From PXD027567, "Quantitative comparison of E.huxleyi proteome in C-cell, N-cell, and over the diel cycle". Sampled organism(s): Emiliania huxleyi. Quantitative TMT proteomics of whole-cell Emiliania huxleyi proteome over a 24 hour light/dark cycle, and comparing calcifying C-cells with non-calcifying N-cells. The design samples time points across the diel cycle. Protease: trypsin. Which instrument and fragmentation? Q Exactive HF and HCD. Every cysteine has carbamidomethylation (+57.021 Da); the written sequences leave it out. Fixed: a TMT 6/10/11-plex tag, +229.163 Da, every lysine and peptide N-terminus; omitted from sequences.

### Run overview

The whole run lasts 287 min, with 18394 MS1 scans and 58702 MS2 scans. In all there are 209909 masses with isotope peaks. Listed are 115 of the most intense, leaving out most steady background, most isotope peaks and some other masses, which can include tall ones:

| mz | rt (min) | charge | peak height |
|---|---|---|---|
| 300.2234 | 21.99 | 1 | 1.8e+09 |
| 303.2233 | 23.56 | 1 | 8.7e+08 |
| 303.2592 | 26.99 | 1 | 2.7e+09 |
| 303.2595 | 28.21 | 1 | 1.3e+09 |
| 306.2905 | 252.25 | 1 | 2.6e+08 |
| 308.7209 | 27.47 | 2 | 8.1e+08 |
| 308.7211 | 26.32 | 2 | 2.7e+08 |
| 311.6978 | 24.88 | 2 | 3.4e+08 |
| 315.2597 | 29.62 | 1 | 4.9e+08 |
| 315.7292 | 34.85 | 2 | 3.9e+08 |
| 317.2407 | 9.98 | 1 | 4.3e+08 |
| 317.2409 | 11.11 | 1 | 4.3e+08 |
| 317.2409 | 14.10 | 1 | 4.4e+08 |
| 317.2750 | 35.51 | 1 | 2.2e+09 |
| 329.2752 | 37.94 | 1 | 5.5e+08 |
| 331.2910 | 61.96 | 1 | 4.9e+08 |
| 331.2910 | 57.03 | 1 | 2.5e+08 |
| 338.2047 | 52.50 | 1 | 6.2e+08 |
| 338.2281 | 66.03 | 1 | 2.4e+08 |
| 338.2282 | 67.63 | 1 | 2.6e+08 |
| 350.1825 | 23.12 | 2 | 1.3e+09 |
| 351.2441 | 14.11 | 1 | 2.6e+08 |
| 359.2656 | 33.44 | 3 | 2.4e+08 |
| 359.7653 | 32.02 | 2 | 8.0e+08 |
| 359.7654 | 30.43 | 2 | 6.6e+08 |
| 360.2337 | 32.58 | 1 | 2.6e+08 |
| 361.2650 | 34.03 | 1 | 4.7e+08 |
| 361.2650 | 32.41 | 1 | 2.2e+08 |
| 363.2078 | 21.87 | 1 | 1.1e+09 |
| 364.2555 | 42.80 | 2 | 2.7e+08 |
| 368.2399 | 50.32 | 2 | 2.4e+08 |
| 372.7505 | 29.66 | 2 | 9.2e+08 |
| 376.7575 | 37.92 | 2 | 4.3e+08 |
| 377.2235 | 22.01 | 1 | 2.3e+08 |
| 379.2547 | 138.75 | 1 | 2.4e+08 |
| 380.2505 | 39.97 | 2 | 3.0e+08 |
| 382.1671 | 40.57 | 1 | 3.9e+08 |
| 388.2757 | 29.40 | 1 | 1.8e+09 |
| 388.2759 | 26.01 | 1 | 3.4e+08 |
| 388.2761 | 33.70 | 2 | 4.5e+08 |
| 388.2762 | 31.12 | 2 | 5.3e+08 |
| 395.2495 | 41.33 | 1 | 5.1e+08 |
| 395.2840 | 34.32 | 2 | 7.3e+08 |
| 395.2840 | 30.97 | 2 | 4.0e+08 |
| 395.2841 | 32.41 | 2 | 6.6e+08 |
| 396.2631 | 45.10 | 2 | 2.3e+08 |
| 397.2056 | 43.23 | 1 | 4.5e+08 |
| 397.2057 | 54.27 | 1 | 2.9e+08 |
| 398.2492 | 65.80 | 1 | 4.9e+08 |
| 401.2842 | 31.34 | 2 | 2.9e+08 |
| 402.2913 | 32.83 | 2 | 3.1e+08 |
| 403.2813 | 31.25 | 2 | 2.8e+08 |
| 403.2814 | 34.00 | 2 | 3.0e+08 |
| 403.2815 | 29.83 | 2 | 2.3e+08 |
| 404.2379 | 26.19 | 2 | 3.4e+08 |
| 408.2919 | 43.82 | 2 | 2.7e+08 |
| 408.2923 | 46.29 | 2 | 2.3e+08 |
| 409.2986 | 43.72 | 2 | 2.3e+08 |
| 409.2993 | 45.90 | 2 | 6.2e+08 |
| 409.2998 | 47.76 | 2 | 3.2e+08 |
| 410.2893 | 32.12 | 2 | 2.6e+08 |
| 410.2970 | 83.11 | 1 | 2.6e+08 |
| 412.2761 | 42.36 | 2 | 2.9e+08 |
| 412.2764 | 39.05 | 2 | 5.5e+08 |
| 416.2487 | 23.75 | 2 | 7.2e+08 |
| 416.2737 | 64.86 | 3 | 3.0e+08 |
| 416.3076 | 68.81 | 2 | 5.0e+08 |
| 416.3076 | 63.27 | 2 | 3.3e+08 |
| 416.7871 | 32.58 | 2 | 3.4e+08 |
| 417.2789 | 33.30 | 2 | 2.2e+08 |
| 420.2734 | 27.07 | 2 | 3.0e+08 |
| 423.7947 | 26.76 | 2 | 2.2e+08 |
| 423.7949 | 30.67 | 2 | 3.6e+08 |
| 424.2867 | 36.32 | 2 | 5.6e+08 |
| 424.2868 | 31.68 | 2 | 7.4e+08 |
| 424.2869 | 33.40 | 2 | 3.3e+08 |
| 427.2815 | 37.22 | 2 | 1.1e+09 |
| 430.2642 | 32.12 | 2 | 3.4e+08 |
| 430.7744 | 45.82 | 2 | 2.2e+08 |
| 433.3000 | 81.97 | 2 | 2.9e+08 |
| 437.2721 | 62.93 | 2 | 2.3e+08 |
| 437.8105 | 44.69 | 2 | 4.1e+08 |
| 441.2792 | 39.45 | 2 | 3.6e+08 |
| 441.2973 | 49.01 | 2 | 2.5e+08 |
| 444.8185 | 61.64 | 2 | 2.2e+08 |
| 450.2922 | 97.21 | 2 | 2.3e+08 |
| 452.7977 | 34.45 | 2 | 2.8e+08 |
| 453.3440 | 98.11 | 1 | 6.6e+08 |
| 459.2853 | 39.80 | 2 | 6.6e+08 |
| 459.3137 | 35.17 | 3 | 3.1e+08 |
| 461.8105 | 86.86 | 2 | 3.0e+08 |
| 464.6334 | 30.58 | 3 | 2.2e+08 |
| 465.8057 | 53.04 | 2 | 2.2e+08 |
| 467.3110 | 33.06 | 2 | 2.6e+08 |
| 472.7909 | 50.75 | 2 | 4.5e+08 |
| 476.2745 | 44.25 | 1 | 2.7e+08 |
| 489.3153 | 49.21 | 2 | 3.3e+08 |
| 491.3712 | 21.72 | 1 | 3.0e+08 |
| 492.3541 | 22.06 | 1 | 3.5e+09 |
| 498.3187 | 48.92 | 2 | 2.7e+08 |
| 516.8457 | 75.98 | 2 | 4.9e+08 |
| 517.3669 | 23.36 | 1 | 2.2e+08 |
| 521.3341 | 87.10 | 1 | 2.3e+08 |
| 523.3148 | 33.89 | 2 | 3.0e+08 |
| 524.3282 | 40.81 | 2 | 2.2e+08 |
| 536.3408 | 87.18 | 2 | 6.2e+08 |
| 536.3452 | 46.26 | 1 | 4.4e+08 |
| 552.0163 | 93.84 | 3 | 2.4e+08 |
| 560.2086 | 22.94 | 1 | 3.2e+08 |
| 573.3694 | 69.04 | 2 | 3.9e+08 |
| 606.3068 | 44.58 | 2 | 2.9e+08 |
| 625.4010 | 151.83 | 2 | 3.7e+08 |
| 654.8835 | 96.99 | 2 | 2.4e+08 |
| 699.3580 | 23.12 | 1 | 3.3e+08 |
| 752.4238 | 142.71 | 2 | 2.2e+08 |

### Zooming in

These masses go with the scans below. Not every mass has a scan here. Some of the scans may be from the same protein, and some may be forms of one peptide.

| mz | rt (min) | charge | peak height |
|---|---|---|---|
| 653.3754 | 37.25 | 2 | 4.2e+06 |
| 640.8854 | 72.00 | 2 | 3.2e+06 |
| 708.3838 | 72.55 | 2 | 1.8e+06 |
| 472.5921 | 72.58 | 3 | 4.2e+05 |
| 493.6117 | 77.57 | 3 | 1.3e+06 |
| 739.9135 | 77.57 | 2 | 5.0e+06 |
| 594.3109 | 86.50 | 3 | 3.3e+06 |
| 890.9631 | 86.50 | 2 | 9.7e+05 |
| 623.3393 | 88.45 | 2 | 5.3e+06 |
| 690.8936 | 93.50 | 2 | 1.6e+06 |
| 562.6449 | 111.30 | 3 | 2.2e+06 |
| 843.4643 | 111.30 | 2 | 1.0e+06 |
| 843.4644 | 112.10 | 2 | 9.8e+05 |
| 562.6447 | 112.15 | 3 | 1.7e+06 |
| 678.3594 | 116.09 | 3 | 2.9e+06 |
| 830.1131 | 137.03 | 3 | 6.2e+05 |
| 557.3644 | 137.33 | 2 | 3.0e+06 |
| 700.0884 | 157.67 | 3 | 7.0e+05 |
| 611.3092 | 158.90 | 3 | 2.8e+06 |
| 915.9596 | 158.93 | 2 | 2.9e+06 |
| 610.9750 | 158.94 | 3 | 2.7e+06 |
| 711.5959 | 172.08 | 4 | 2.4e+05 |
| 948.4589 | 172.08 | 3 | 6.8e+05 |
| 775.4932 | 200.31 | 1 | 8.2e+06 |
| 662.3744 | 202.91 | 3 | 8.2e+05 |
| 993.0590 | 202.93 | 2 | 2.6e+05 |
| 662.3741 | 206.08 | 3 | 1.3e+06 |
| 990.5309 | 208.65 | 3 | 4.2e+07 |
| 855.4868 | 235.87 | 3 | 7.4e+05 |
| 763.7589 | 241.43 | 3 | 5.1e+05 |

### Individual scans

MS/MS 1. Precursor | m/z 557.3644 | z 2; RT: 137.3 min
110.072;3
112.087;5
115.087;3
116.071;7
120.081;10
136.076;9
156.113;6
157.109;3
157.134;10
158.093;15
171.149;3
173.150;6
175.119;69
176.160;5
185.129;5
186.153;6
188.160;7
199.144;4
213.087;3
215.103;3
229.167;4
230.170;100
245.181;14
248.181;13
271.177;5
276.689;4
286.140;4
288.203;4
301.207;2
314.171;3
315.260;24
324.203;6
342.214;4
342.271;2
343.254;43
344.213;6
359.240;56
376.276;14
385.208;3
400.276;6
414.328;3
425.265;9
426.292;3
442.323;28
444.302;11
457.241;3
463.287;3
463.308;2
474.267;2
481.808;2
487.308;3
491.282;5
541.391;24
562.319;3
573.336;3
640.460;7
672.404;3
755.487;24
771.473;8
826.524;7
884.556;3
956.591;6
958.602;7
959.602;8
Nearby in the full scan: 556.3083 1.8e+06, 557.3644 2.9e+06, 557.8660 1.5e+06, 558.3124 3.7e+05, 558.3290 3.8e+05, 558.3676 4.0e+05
Peaks accounted for:
m/z 175.119: y1
m/z 288.203: y2
m/z 359.240: y3
m/z 474.267: y4
m/z 573.336: y5
m/z 672.404: y6
m/z 771.473: y7
m/z 343.254: b1
m/z 442.323: b2
m/z 541.391: b3
m/z 640.460: b4
m/z 755.487: b5
m/z 826.524: b6
m/z 157.109: y1-H2O
m/z 158.093: y1-NH3
m/z 271.177: y2-NH3
m/z 342.214: y3-NH3
m/z 457.241: y4-NH3
m/z 315.260: a1
m/z 414.328: a2
m/z 157.134: internal-AI-CO
m/z 171.149: internal-VV-CO
m/z 185.129: internal-AI
m/z 199.144: internal-VV
m/z 215.103: internal-VD
m/z 286.140: internal-VDA
m/z 314.171: internal-VVD
m/z 385.208: internal-VVDA
m/z 112.087: imm(R-NH3)
m/z 230.170: tag ion
Leading candidate: IVVVDAIR - confident, 99%

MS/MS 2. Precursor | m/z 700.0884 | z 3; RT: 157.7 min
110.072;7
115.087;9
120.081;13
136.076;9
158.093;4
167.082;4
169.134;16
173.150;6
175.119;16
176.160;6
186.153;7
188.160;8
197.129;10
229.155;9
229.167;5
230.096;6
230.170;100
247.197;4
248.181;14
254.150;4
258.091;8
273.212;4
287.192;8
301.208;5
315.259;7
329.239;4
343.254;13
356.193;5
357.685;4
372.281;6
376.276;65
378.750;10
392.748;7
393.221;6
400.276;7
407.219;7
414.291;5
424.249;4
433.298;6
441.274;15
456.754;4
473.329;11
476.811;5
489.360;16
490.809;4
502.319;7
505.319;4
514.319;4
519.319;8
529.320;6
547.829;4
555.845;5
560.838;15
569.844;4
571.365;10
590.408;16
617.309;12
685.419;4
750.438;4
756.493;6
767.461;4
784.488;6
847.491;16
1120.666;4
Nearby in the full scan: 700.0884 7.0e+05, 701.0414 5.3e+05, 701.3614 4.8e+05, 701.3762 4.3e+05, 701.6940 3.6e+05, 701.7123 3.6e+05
Peaks accounted for:
m/z 376.276: y1
m/z 489.360: y2
m/z 590.408: y3
m/z 750.438: y4
m/z 847.491: y5
m/z 424.249: y5++
m/z 685.419: b4
m/z 784.488: b5
m/z 392.748: b5++
m/z 441.274: b6++
m/z 490.809: b7++
m/z 519.319: b8++
m/z 569.844: b9++
m/z 287.192: y3-NH3++
m/z 767.461: b5-NH3
m/z 1120.666: b9-H2O
m/z 560.838: b9-H2O++
m/z 756.493: a5
m/z 254.150: internal-GVP
m/z 230.170: tag ion
Leading candidate: RLEGVPVGTIPCTLK - confident, 98%

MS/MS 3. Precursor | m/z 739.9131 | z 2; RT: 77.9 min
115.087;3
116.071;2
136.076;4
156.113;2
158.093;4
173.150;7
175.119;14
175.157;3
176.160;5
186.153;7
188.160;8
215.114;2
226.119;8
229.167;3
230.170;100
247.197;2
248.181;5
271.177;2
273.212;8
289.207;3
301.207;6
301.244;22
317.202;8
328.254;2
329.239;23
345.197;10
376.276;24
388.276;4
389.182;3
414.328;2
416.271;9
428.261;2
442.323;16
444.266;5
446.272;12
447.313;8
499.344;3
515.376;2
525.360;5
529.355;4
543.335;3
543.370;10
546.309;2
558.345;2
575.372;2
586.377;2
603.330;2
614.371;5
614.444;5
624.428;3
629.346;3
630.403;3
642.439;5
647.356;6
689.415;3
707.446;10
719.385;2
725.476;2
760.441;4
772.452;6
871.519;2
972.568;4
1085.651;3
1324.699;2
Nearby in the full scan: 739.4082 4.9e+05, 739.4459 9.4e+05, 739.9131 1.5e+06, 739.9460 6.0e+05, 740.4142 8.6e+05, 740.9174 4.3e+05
Peaks accounted for:
m/z 175.119: y1
m/z 719.385: y6
m/z 301.207: b1
m/z 546.309: b4
m/z 647.356: b5
m/z 760.441: b6
m/z 158.093: y1-NH3
m/z 215.114: y2-NH3
m/z 629.346: b5-H2O
m/z 273.212: a1
m/z 136.076: imm(Y)
m/z 230.170: tag ion
Leading candidate: ASGTTLPQYVGR - probable, 90%

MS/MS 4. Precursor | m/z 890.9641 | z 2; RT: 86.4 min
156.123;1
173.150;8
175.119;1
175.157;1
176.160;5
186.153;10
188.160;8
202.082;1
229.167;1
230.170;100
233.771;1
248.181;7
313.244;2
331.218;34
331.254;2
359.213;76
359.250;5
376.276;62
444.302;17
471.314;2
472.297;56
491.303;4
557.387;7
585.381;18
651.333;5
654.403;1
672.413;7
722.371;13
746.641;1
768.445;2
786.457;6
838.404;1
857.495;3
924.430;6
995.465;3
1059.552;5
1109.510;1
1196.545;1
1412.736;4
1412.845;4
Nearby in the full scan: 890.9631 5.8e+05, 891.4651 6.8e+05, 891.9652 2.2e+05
Peaks accounted for:
m/z 376.276: y1
m/z 491.303: y2
m/z 651.333: y3
m/z 722.371: y4
m/z 924.430: y6
m/z 995.465: y7
m/z 1109.510: y8
m/z 1196.545: y9
m/z 359.213: b1
m/z 472.297: b2
m/z 585.381: b3
m/z 672.413: b4
m/z 786.457: b5
m/z 857.495: b6
m/z 1059.552: b8
m/z 359.250: y1-NH3
m/z 654.403: b4-H2O
m/z 768.445: b5-H2O
m/z 331.218: a1
m/z 444.302: a2
m/z 557.387: a3
m/z 202.082: internal-SN
m/z 230.170: tag ion
Leading candidate: ELISNASDACDK - confident, 99%

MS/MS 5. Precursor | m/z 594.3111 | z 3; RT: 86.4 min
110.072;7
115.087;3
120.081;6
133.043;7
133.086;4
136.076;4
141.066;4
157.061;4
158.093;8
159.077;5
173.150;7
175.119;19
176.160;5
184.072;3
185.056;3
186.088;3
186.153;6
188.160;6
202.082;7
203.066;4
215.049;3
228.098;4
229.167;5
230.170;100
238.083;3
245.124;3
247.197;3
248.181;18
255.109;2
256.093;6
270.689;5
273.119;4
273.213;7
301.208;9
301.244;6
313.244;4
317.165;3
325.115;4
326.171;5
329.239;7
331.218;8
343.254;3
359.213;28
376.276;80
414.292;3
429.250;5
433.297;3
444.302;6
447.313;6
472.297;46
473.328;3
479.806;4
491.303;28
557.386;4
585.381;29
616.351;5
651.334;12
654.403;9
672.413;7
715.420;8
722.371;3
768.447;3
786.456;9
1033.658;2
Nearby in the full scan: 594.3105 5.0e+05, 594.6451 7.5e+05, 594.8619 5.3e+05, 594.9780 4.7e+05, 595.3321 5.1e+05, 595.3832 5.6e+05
The same neutral mass as scan 4, at another charge and at about the same time. Recurring here: that scan's b2, b3, b4, b5, y1, y2, y3 and y4.
Peaks accounted for:
m/z 376.276: y1
m/z 491.303: y2
m/z 651.334: y3
m/z 326.171: y3++
m/z 722.371: y4
m/z 359.213: b1
m/z 472.297: b2
m/z 585.381: b3
m/z 672.413: b4
m/z 786.456: b5
m/z 317.165: y3-H2O++
m/z 654.403: b4-H2O
m/z 768.447: b5-H2O
m/z 331.218: a1
m/z 444.302: a2
m/z 557.386: a3
m/z 141.066: internal-AS-H2O
m/z 158.093: internal-NA-CO
m/z 159.077: internal-AS
m/z 184.072: internal-SN-H2O
m/z 185.056: internal-SD-H2O
m/z 186.088: internal-NA
m/z 202.082: internal-SN
m/z 203.066: internal-SD
m/z 255.109: internal-SNA-H2O
m/z 273.119: internal-SNA
m/z 133.043: imm(C(cam))
m/z 230.170: tag ion
Leading candidate: ELISNASDACDK - confident, 99%

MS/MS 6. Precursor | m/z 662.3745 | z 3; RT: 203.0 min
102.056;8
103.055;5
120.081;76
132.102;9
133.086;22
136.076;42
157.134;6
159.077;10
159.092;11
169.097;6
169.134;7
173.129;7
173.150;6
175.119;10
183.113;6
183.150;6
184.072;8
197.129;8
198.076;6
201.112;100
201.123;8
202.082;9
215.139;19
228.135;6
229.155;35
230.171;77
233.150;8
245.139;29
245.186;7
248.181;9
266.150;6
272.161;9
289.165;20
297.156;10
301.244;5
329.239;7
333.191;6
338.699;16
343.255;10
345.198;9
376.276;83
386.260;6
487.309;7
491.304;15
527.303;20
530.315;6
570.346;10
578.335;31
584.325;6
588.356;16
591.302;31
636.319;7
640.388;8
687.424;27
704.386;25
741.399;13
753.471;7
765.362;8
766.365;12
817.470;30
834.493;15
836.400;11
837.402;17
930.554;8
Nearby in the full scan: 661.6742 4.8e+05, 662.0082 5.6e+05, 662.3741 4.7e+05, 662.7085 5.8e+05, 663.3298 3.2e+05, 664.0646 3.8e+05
Peaks accounted for:
m/z 376.276: y1
m/z 491.304: y2
m/z 578.335: y3
m/z 741.399: y4
m/z 329.239: b1
m/z 591.302: b3
m/z 704.386: b4
m/z 817.470: b5
m/z 930.554: b6
m/z 527.303: b3-CH4SO
m/z 640.388: b4-CH4SO
m/z 753.471: b5-CH4SO
m/z 301.244: a1
m/z 136.076: imm(Y)
m/z 230.171: tag ion
Leading candidate: VM[+15.9949]DIIINSLYSDK - confident, 99%

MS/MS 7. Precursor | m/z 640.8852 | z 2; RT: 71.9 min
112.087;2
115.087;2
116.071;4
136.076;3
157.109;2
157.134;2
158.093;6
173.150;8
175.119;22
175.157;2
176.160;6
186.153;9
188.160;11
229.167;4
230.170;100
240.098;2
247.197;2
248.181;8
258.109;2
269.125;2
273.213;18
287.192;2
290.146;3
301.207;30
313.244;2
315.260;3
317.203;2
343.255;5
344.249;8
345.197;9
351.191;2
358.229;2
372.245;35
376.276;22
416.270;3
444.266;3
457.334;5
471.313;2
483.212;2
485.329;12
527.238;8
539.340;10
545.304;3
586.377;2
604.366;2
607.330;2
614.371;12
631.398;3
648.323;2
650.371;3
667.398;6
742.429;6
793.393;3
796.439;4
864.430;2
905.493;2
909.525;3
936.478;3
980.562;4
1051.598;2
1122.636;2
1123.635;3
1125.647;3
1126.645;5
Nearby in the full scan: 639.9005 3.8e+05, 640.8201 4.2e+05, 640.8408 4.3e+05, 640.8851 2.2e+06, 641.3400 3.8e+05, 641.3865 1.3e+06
Peaks accounted for:
m/z 376.276: y1
m/z 539.340: y2
m/z 667.398: y3
m/z 796.439: y4
m/z 909.525: y5
m/z 980.562: y6
m/z 301.207: b1
m/z 372.245: b2
m/z 485.329: b3
m/z 614.371: b4
m/z 742.429: b5
m/z 905.493: b6
m/z 650.371: y3-NH3
m/z 273.213: a1
m/z 344.249: a2
m/z 457.334: a3
m/z 586.377: a4
m/z 136.076: imm(Y)
m/z 230.170: tag ion
Leading candidate: AAIEQYK - confident, 99%

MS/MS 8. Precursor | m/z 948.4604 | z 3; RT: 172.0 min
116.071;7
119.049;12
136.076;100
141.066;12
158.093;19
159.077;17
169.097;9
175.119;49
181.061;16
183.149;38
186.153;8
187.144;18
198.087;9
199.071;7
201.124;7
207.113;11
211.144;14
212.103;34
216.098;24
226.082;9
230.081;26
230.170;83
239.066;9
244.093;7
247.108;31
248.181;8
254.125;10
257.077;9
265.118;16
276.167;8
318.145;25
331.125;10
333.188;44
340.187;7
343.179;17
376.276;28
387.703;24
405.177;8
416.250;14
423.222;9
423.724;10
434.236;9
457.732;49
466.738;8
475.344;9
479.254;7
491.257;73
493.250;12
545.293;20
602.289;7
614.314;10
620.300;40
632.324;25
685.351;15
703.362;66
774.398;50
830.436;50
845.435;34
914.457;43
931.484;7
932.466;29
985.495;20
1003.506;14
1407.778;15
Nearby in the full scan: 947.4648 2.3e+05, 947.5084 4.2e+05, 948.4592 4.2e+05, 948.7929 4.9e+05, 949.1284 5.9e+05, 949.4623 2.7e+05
Peaks accounted for:
m/z 175.119: y1
m/z 276.167: y2
m/z 333.188: y3
m/z 434.236: y4
m/z 491.257: y5
m/z 620.300: y6
m/z 830.436: y8
m/z 931.484: y9
m/z 416.250: b1
m/z 545.293: b2
m/z 632.324: b3
m/z 703.362: b4
m/z 774.398: b5
m/z 845.435: b6
m/z 932.466: b7
m/z 1003.506: b8
m/z 158.093: y1-NH3
m/z 602.289: y6-H2O
m/z 457.732: y9-NH3++
m/z 614.314: b3-H2O
m/z 685.351: b4-H2O
m/z 914.457: b7-H2O
m/z 985.495: b8-H2O
m/z 141.066: internal-SA-H2O
m/z 159.077: internal-SA
m/z 183.149: internal-PI-CO
m/z 198.087: internal-SQ-H2O
m/z 201.124: internal-IS
m/z 211.144: internal-PI
m/z 216.098: internal-SQ
m/z 244.093: internal-QD
m/z 247.108: internal-YT-H2O
m/z 265.118: internal-YT
m/z 331.125: internal-SQD
m/z 340.187: internal-PIE
m/z 136.076: imm(Y)
m/z 230.170: tag ion
Leading candidate: WESAAASAYTISQDDSTPIEGTGTR - confident, 99%

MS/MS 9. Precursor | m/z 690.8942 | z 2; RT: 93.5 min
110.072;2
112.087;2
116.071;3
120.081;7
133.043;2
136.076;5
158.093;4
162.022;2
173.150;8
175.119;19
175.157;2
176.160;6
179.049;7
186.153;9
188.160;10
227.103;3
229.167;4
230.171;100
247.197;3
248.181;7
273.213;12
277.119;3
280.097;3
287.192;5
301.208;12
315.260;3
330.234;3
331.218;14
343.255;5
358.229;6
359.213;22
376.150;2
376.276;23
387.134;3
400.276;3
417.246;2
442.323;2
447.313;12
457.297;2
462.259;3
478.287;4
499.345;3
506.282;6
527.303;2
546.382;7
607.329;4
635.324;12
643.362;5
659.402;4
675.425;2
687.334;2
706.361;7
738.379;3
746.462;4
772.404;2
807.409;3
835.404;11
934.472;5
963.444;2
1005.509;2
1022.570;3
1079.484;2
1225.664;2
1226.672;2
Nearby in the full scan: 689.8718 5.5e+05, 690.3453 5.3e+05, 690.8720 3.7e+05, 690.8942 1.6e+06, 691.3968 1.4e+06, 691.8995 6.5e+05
Peaks accounted for:
m/z 376.276: y1
m/z 447.313: y2
m/z 546.382: y3
m/z 675.425: y4
m/z 746.462: y5
m/z 1022.570: y7
m/z 359.213: b1
m/z 506.282: b2
m/z 635.324: b3
m/z 706.361: b4
m/z 835.404: b5
m/z 934.472: b6
m/z 1005.509: b7
m/z 331.218: a1
m/z 478.287: a2
m/z 607.329: a3
m/z 807.409: a5
m/z 120.081: imm(F)
m/z 230.171: tag ion
Leading candidate: EFEAEVAK - confident, 99%

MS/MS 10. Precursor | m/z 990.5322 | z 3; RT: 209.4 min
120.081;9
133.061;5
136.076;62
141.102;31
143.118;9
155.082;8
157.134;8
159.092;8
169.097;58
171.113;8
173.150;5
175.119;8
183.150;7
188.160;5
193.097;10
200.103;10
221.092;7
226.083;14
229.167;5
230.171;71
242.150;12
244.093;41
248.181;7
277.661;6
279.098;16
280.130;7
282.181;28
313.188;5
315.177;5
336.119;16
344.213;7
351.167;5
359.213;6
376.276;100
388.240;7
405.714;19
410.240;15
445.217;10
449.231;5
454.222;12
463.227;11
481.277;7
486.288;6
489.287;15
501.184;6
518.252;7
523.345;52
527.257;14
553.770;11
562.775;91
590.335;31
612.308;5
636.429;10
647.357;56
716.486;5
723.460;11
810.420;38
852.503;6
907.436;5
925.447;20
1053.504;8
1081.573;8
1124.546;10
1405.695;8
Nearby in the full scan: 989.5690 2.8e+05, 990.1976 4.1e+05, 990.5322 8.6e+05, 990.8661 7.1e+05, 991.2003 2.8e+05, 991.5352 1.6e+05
Peaks accounted for: no assignments
Leading candidate: unidentified

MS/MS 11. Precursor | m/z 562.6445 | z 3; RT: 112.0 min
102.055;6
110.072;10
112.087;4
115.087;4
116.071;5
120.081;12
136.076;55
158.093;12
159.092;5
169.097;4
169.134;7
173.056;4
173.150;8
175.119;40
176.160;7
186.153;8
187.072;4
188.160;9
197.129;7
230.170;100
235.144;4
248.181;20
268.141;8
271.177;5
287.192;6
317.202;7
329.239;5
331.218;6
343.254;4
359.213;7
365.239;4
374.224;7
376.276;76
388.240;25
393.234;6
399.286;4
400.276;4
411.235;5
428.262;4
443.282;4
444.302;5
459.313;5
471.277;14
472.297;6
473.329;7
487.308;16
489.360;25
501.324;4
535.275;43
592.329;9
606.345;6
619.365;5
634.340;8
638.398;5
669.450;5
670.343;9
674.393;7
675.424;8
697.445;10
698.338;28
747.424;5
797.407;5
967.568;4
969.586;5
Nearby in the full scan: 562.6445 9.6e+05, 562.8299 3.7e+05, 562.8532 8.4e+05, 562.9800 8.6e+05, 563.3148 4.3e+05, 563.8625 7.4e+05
Peaks accounted for:
m/z 376.276: y1
m/z 489.360: y2
m/z 675.424: y4
m/z 317.202: b1
m/z 388.240: b2
m/z 535.275: b3
m/z 698.338: b4
m/z 797.407: b5
m/z 471.277: b3-CH4SO
m/z 634.340: b4-CH4SO
m/z 670.343: a4
m/z 102.055: imm(E)
m/z 136.076: imm(Y)
m/z 230.170: tag ion
Leading candidate: SAM[+15.9949]YVVDGEIK - confident, 99%

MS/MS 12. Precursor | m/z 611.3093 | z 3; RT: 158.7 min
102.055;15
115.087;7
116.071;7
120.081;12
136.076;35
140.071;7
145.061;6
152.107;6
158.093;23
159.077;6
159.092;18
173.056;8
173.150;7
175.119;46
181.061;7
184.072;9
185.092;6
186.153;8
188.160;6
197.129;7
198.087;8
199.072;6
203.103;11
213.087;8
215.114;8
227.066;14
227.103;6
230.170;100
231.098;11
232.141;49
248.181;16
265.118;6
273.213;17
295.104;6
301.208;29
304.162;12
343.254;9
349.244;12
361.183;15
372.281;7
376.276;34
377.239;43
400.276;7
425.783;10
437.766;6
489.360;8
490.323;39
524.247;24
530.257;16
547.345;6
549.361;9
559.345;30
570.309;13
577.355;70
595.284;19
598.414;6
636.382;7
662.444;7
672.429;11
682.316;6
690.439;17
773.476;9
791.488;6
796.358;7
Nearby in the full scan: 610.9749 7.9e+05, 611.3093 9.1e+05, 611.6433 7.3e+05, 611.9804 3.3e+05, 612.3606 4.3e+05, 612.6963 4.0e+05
Peaks accounted for:
m/z 175.119: y1
m/z 232.141: y2
m/z 361.183: y3
m/z 524.247: y4
m/z 595.284: y5
m/z 682.316: y6
m/z 796.358: y8
m/z 377.239: b1
m/z 490.323: b2
m/z 577.355: b3
m/z 690.439: b4
m/z 791.488: b5
m/z 158.093: y1-NH3
m/z 215.114: y2-NH3
m/z 559.345: b3-H2O
m/z 672.429: b4-H2O
m/z 773.476: b5-H2O
m/z 349.244: a1
m/z 549.361: a3
m/z 662.444: a4
m/z 145.061: internal-GS
m/z 159.077: internal-SA
m/z 173.056: internal-DG
m/z 203.103: internal-TE-CO
m/z 213.087: internal-TE-H2O
m/z 231.098: internal-TE
m/z 102.055: imm(E)
m/z 120.081: imm(F)
m/z 136.076: imm(Y)
m/z 230.170: tag ion
Leading candidate: FLSLTEDGGSAYEGR at M+1 - confident, 99%

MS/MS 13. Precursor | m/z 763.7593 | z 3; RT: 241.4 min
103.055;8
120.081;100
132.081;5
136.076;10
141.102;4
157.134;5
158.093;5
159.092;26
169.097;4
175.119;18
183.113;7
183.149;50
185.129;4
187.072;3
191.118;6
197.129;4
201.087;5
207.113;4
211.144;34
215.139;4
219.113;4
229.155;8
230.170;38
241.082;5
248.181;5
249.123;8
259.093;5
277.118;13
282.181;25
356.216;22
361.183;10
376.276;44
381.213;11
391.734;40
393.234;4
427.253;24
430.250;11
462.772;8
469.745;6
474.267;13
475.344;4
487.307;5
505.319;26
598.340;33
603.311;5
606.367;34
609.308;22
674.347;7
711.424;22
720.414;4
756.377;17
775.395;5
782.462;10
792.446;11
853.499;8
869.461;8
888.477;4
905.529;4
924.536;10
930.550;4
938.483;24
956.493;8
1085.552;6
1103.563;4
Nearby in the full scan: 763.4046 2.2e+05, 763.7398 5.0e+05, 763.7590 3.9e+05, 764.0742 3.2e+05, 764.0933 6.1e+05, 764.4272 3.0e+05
Peaks accounted for:
m/z 376.276: y1
m/z 505.319: y2
m/z 606.367: y3
m/z 792.446: y4
m/z 905.529: y5
m/z 393.234: b1
m/z 609.308: b3
m/z 756.377: b4
m/z 869.461: b5
m/z 956.493: b6
m/z 1103.563: b7
m/z 487.307: y2-H2O
m/z 938.483: b6-H2O
m/z 1085.552: b7-H2O
m/z 282.181: internal-PIA
m/z 120.081: imm(F)
m/z 136.076: imm(Y)
m/z 159.092: imm(W)
m/z 230.170: tag ion
Leading candidate: YSEFISFPIALWTEK - confident, 99%
Probable co-eluting peptide: AEPALAAAFEEALTAELGER (3+), giving y1 175.119, y3 361.183, b2 430.250, y4 474.267, b4 598.340, y5 603.311, y6 674.347, b5 711.424, y7 775.395, b6 782.462, b7 853.499, y8 888.477, b8 924.536

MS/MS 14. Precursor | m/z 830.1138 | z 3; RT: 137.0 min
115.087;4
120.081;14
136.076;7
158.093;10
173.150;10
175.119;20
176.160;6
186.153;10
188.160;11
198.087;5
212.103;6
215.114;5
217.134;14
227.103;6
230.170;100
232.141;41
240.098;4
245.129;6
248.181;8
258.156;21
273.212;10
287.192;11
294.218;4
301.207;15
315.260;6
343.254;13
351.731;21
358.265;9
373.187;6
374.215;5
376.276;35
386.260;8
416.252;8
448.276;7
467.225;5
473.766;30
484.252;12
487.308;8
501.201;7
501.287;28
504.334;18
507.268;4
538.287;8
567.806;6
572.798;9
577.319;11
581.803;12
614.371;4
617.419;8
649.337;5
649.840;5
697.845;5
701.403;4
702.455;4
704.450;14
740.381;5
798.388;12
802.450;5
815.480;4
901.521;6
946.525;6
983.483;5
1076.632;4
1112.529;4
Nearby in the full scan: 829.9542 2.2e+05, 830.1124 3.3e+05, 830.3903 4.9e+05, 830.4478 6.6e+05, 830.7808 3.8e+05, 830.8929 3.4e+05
Peaks accounted for:
m/z 376.276: y1
m/z 504.334: y2
m/z 617.419: y3
m/z 704.450: y4
m/z 1076.632: y7
m/z 294.218: b1++
m/z 702.455: b2
m/z 351.731: b2++
m/z 416.252: b3++
m/z 946.525: b4
m/z 473.766: b4++
m/z 538.287: b5++
m/z 581.803: b6++
m/z 358.265: y1-H2O
m/z 487.308: y2-NH3
m/z 815.480: y5-NH3
m/z 572.798: b6-H2O++
m/z 697.845: b8-H2O++
m/z 373.187: internal-PFQ
m/z 120.081: imm(F)
m/z 136.076: imm(Y)
m/z 230.170: tag ion
Leading candidate: KDEDESYSPFQSLQK - confident, 99%

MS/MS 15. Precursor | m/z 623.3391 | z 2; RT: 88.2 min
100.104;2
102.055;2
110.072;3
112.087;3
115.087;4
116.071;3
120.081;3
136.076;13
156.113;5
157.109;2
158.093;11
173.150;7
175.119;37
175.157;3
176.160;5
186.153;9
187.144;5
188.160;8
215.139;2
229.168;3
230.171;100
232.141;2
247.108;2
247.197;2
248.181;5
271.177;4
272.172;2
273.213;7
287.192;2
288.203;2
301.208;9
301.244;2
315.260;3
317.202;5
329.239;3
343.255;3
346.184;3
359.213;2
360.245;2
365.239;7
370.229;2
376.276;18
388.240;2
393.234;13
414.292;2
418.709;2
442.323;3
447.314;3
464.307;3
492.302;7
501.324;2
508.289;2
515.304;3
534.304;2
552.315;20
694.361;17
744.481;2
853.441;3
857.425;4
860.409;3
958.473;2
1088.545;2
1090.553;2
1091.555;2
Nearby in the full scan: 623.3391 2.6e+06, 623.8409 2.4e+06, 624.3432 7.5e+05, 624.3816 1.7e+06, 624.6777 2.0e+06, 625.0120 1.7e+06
Peaks accounted for:
m/z 175.119: y1
m/z 288.203: y2
m/z 552.315: y4
m/z 853.441: y7
m/z 393.234: b1
m/z 492.302: b2
m/z 694.361: b4
m/z 857.425: b5
m/z 958.473: b6
m/z 157.109: y1-H2O
m/z 158.093: y1-NH3
m/z 271.177: y2-NH3
m/z 534.304: y4-H2O
m/z 418.709: y7-NH3++
m/z 365.239: a1
m/z 464.307: a2
m/z 112.087: imm(R-NH3)
m/z 136.076: imm(Y)
m/z 230.171: tag ion
Leading candidate: YVSDYTLR - confident, 99%

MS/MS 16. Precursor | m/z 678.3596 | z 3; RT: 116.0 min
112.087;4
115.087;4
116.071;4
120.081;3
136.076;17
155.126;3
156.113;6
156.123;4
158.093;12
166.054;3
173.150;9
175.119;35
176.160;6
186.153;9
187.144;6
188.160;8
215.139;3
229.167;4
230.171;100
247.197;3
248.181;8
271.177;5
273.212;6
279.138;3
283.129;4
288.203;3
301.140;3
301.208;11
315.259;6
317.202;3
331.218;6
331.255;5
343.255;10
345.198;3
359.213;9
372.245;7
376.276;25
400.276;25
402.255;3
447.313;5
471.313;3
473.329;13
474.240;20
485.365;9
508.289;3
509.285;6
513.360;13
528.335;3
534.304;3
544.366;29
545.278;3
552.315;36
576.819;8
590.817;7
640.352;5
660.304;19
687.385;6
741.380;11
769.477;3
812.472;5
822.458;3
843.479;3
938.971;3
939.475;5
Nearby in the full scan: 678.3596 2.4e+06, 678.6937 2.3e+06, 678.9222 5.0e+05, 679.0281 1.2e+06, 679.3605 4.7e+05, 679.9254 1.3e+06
Relative to scan 15, the neutral mass is about 787.39 Da heavier. Recurring here: scan 15's y1, y2 and y4.
Peaks accounted for:
m/z 175.119: y1
m/z 288.203: y2
m/z 552.315: y4
m/z 687.385: y9++
m/z 359.213: b1
m/z 474.240: b2
m/z 545.278: b3
m/z 660.304: b4
m/z 509.285: b5++
m/z 590.817: b6++
m/z 640.352: b7++
m/z 741.380: b9++
m/z 158.093: y1-NH3
m/z 271.177: y2-NH3
m/z 534.304: y4-H2O
m/z 331.218: a1
m/z 112.087: imm(R-NH3)
m/z 136.076: imm(Y)
m/z 230.171: tag ion
Leading candidate: EDADKYVSDYTLR - confident, 99%

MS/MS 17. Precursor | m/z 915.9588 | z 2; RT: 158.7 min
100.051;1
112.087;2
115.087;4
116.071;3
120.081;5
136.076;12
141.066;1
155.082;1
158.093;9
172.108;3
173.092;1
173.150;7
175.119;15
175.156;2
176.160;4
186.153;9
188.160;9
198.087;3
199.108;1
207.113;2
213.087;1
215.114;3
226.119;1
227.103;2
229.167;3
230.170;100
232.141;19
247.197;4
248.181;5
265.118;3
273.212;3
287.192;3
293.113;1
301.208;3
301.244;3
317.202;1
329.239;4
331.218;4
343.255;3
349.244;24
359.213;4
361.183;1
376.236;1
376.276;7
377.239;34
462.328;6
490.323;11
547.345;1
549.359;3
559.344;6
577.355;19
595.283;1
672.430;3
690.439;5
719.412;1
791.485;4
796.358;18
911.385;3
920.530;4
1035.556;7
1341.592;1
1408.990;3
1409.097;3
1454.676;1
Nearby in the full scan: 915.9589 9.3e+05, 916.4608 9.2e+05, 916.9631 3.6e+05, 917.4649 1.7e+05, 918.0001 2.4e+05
Peaks accounted for:
m/z 175.119: y1
m/z 232.141: y2
m/z 361.183: y3
m/z 595.283: y5
m/z 796.358: y8
m/z 911.385: y9
m/z 1341.592: y13
m/z 1454.676: y14
m/z 377.239: b1
m/z 490.323: b2
m/z 577.355: b3
m/z 690.439: b4
m/z 791.485: b5
m/z 920.530: b6
m/z 1035.556: b7
m/z 158.093: y1-NH3
m/z 215.114: y2-NH3
m/z 559.344: b3-H2O
m/z 672.430: b4-H2O
m/z 349.244: a1
m/z 462.328: a2
m/z 549.359: a3
m/z 265.118: internal-YE-CO
m/z 293.113: internal-YE
m/z 112.087: imm(R-NH3)
m/z 120.081: imm(F)
m/z 136.076: imm(Y)
m/z 230.170: tag ion
Leading candidate: FLSLTEDGGSAYEGR - confident, 99%

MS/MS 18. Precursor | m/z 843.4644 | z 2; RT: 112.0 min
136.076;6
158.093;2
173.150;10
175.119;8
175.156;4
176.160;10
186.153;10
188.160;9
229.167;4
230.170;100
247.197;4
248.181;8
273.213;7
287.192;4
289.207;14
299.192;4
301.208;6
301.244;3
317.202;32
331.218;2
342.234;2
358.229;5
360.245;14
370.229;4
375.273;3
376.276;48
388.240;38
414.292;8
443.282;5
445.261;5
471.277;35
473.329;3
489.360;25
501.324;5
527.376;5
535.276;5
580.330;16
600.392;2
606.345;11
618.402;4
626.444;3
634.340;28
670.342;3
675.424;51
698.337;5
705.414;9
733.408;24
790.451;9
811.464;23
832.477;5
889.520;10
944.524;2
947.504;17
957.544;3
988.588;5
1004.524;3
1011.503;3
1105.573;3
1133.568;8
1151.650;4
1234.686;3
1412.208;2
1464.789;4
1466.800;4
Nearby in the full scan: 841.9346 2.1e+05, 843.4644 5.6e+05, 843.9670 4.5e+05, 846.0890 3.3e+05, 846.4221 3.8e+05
Same neutral mass as scan 11, at another charge and at about the same time. Recurring here: that scan's b1, b2, b3, b4, y1, y2 and y4.
Peaks accounted for:
m/z 376.276: y1
m/z 489.360: y2
m/z 618.402: y3
m/z 675.424: y4
m/z 790.451: y5
m/z 889.520: y6
m/z 445.261: y6++
m/z 988.588: y7
m/z 1151.650: y8
m/z 317.202: b1
m/z 388.240: b2
m/z 535.276: b3
m/z 698.337: b4
m/z 1011.503: b7
m/z 600.392: y3-H2O
m/z 1234.686: y9-CH4SO
m/z 370.229: b2-H2O
m/z 471.277: b3-CH4SO
m/z 634.340: b4-CH4SO
m/z 733.408: b5-CH4SO
m/z 832.477: b6-CH4SO
m/z 947.504: b7-CH4SO
m/z 1004.524: b8-CH4SO
m/z 1133.568: b9-CH4SO
m/z 289.207: a1
m/z 360.245: a2
m/z 670.342: a4
m/z 811.464: prec-CH4SO++
m/z 136.076: imm(Y)
m/z 230.170: tag ion
Leading candidate: SAM[+15.9949]YVVDGEIK - confident, 99%

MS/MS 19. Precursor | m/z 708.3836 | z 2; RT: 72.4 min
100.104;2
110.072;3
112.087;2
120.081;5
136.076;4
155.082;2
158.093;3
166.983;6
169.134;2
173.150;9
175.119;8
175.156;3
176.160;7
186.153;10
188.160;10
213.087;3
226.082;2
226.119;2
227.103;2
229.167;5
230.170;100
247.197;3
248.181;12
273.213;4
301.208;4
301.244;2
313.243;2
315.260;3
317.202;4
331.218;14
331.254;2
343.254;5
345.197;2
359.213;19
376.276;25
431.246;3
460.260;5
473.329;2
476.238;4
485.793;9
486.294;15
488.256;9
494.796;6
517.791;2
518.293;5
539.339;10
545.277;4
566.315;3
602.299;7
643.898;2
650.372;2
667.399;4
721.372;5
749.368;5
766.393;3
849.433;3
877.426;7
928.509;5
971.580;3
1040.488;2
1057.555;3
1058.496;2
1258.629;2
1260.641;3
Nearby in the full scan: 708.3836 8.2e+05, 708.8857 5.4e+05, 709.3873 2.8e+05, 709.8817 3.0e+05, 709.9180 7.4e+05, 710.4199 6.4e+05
Peaks accounted for:
m/z 376.276: y1
m/z 539.339: y2
m/z 667.399: y3
m/z 928.509: y6
m/z 1057.555: y7
m/z 359.213: b1
m/z 488.256: b2
m/z 545.277: b3
m/z 602.299: b4
m/z 749.368: b5
m/z 877.426: b6
m/z 1040.488: b7
m/z 650.372: y3-NH3
m/z 331.218: a1
m/z 460.260: a2
m/z 721.372: a5
m/z 849.433: a6
m/z 120.081: imm(F)
m/z 136.076: imm(Y)
m/z 230.170: tag ion
Leading candidate: EEGGFQYK - confident, 99%

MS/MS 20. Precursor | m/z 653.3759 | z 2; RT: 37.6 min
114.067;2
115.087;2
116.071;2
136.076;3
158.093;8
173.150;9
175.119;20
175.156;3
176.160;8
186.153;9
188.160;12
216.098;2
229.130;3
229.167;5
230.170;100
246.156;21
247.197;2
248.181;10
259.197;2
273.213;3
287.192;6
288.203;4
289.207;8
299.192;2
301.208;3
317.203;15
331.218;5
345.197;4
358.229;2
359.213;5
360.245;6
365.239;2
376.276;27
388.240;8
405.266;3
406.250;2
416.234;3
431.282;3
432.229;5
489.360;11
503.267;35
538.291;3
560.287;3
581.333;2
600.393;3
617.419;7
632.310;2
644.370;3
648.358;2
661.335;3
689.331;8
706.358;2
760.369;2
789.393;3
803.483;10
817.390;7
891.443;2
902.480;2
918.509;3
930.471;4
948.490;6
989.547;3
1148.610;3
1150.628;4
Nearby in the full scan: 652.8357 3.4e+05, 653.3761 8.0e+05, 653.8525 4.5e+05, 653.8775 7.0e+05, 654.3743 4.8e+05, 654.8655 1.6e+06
Peaks accounted for:
m/z 376.276: y1
m/z 489.360: y2
m/z 617.419: y3
m/z 803.483: y5
m/z 918.509: y6
m/z 989.547: y7
m/z 317.203: b1
m/z 388.240: b2
m/z 503.267: b3
m/z 560.287: b4
m/z 689.331: b5
m/z 817.390: b6
m/z 930.471: b7
m/z 600.393: y3-NH3
m/z 289.207: a1
m/z 360.245: a2
m/z 661.335: a5
m/z 789.393: a6
m/z 902.480: a7
m/z 644.370: prec-H2O++
m/z 230.170: tag ion
Leading candidate: SADGEQLK - confident, 99%

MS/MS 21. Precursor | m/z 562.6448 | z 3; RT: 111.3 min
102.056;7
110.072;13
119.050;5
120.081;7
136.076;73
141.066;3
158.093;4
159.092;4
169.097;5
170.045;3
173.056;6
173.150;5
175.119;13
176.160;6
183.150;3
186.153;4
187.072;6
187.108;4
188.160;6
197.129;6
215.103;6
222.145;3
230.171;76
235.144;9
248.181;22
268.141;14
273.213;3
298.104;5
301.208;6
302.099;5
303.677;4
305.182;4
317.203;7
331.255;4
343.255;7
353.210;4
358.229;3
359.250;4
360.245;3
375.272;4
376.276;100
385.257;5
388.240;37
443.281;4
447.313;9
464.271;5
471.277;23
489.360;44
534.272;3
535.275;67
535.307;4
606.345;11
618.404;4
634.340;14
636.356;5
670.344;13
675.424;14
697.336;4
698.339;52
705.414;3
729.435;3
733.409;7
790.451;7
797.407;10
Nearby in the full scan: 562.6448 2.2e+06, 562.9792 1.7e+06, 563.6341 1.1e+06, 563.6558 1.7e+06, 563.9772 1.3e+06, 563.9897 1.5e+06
The same precursor as scan 11. Shared peaks include that scan's b1, b2, b3, b4, b5, y1, y2 and y4.
Peaks accounted for:
m/z 376.276: y1
m/z 489.360: y2
m/z 618.404: y3
m/z 675.424: y4
m/z 790.451: y5
m/z 317.203: b1
m/z 388.240: b2
m/z 535.275: b3
m/z 698.339: b4
m/z 797.407: b5
m/z 359.250: y1-NH3
m/z 471.277: b3-CH4SO
m/z 634.340: b4-CH4SO
m/z 733.409: b5-CH4SO
m/z 360.245: a2
m/z 670.344: a4
m/z 173.056: internal-DG
m/z 187.072: internal-GE
m/z 187.108: internal-VD-CO
m/z 215.103: internal-VD
m/z 302.099: internal-DGE
m/z 102.056: imm(E)
m/z 136.076: imm(Y)
m/z 230.171: tag ion
Leading candidate: SAM[+15.9949]YVVDGEIK - confident, 99%

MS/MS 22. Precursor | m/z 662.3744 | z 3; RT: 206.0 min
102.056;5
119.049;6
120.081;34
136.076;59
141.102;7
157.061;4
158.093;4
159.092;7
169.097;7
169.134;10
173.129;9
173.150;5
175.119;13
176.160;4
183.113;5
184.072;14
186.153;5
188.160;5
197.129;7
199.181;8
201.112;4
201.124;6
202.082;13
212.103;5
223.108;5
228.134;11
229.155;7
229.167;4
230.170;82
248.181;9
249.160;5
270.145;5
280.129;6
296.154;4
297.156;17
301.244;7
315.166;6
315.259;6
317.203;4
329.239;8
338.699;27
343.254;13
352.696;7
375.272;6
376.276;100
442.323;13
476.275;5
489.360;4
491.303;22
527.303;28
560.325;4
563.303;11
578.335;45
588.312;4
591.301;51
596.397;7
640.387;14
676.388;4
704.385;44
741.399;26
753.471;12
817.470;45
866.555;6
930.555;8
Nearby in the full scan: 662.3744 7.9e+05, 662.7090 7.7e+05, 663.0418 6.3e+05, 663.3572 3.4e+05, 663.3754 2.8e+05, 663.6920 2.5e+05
Same precursor as scan 6, but 3 min later. Recurring here: scan 6's b3, b4, b5, b6, y1, y2, y3 and y4.
Peaks accounted for:
m/z 376.276: y1
m/z 491.303: y2
m/z 578.335: y3
m/z 741.399: y4
m/z 329.239: b1
m/z 476.275: b2
m/z 591.301: b3
m/z 704.385: b4
m/z 817.470: b5
m/z 930.555: b6
m/z 560.325: y3-H2O
m/z 527.303: b3-CH4SO
m/z 640.387: b4-CH4SO
m/z 753.471: b5-CH4SO
m/z 866.555: b6-CH4SO
m/z 301.244: a1
m/z 563.303: a3
m/z 676.388: a4
m/z 173.129: internal-SL-CO
m/z 183.113: internal-SL-H2O
m/z 184.072: internal-NS-H2O
m/z 201.124: internal-SL
m/z 202.082: internal-NS
m/z 228.134: internal-IN
m/z 297.156: internal-INS-H2O
m/z 315.166: internal-INS
m/z 136.076: imm(Y)
m/z 230.170: tag ion
Leading candidate: VM[+15.9949]DIIINSLYSDK - confident, 99%

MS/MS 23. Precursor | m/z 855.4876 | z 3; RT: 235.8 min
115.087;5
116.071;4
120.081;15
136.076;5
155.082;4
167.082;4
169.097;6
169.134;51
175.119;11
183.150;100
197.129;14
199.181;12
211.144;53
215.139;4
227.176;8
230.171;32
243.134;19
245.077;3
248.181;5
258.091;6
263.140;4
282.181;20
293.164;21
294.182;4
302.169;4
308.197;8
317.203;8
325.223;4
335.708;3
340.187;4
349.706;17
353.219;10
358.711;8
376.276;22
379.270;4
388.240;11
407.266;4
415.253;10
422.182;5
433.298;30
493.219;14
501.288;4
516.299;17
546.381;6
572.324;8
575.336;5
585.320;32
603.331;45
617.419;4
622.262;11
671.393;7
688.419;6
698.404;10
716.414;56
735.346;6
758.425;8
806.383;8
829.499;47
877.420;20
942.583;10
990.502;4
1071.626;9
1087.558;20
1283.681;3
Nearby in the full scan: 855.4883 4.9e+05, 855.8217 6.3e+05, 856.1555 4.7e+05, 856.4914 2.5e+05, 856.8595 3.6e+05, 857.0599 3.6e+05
Peaks accounted for:
m/z 175.119: y1
m/z 422.182: y3
m/z 493.219: y4
m/z 622.262: y5
m/z 735.346: y6
m/z 806.383: y7
m/z 877.420: y8
m/z 990.502: y9
m/z 1087.558: y10
m/z 1283.681: y12
m/z 317.203: b1
m/z 388.240: b2
m/z 516.299: b3
m/z 603.331: b4
m/z 716.414: b5
m/z 829.499: b6
m/z 942.583: b7
m/z 1071.626: b8
m/z 585.320: b4-H2O
m/z 698.404: b5-H2O
m/z 575.336: a4
m/z 688.419: a5
m/z 282.181: internal-PLA
m/z 294.182: internal-PVP
m/z 308.197: internal-PLP
m/z 340.187: internal-LEP
m/z 353.219: internal-PLAA
m/z 407.266: internal-PLPV
m/z 230.171: tag ion
Leading candidate: SAQSLLLEPLPVPLAALEASCR - confident, 99%

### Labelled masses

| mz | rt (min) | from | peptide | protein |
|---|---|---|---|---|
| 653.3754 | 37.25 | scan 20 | SADGEQLK | Histidine kinase/HSP90-like ATPase domain-containing protein (A0A7S3W7M8) |
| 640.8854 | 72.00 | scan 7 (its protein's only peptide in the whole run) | AAIEQYK | Putative alpha-soluble nsf attachment protein (Q0MYX6) (rests on one peptide) |
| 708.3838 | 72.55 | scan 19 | EEGGFQYK | Coatomer subunit gamma (R1FYD3) |
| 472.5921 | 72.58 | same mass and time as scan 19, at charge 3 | EEGGFQYK | Coatomer subunit gamma (R1FYD3) |
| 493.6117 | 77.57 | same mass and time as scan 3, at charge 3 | ASGTTLPQYVGR | a variant or close relative of Histidine kinase/HSP90-like ATPase domain-containing protein (A0A7S3W7M8) |
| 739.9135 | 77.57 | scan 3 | ASGTTLPQYVGR | a variant or close relative of Histidine kinase/HSP90-like ATPase domain-containing protein (A0A7S3W7M8) |
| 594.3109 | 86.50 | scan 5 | ELISNASDACDK | Histidine kinase/HSP90-like ATPase domain-containing protein (A0A7S3W7M8) |
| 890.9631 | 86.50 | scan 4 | ELISNASDACDK | Histidine kinase/HSP90-like ATPase domain-containing protein (A0A7S3W7M8) |
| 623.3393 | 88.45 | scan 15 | YVSDYTLR | Histidine kinase/HSP90-like ATPase domain-containing protein (A0A7S3W7M8) |
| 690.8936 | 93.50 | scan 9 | EFEAEVAK | Histidine kinase/HSP90-like ATPase domain-containing protein (A0A7S3W7M8) |
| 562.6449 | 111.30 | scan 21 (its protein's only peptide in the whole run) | SAM[+15.9949]YVVDGEIK | Uncharacterized protein (A0A6V2WNG2) (rests on one peptide) |
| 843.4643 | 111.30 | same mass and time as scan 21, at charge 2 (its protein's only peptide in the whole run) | SAM[+15.9949]YVVDGEIK | Uncharacterized protein (A0A6V2WNG2) (rests on one peptide) |
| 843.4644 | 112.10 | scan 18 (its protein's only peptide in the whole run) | SAM[+15.9949]YVVDGEIK | Uncharacterized protein (A0A6V2WNG2) (rests on one peptide) |
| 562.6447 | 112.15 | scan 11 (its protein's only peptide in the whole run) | SAM[+15.9949]YVVDGEIK | Uncharacterized protein (A0A6V2WNG2) (rests on one peptide) |
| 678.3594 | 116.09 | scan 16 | EDADKYVSDYTLR | Histidine kinase/HSP90-like ATPase domain-containing protein (A0A7S3W7M8) |
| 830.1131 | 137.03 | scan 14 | KDEDESYSPFQSLQK | Coatomer subunit gamma (R1FYD3) |
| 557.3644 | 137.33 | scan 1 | IVVVDAIR | Coatomer subunit gamma (R1FYD3) |
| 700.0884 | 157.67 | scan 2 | RLEGVPVGTIPCTLK | Coatomer subunit gamma (R1FYD3) |
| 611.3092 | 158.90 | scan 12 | FLSLTEDGGSAYEGR at M+1 | Histidine kinase/HSP90-like ATPase domain-containing protein (A0A7S3W7M8) |
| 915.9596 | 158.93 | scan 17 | FLSLTEDGGSAYEGR | Histidine kinase/HSP90-like ATPase domain-containing protein (A0A7S3W7M8) |
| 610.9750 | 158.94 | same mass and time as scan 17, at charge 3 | FLSLTEDGGSAYEGR | Histidine kinase/HSP90-like ATPase domain-containing protein (A0A7S3W7M8) |
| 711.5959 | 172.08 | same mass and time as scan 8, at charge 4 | WESAAASAYTISQDDSTPIEGTGTR | Histidine kinase/HSP90-like ATPase domain-containing protein (A0A7S3W7M8) |
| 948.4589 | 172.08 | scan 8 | WESAAASAYTISQDDSTPIEGTGTR | Histidine kinase/HSP90-like ATPase domain-containing protein (A0A7S3W7M8) |
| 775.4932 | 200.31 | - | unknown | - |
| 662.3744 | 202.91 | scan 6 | VM[+15.9949]DIIINSLYSDK | Histidine kinase/HSP90-like ATPase domain-containing protein (A0A7S3W7M8) |
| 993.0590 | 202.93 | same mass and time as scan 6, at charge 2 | VM[+15.9949]DIIINSLYSDK | Histidine kinase/HSP90-like ATPase domain-containing protein (A0A7S3W7M8) |
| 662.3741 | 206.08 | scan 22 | VM[+15.9949]DIIINSLYSDK | Histidine kinase/HSP90-like ATPase domain-containing protein (A0A7S3W7M8) |
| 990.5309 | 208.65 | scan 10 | unknown | - |
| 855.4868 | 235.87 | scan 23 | SAQSLLLEPLPVPLAALEASCR | Coatomer subunit gamma (R1FYD3) |
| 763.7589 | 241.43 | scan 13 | YSEFISFPIALWTEK | Histidine kinase/HSP90-like ATPase domain-containing protein (A0A7S3W7M8) |

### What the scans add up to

- Scans 1, 2, 14, 19 and 23: 5 peptides of Coatomer subunit gamma (EMIHUDRAFT_558363, R1FYD3). These scans cover residues 35-49, 405-412, 435-442, 576-597 and 755-769 of its 916 residues.
- Scans 3, 4, 5, 6, 8, 9, 12, 13, 15, 16, 17, 20 and 22: 10 peptides of Histidine kinase/HSP90-like ATPase domain-containing protein (EHUX00137_LOCUS12267, A0A7S3W7M8) or of its close relatives.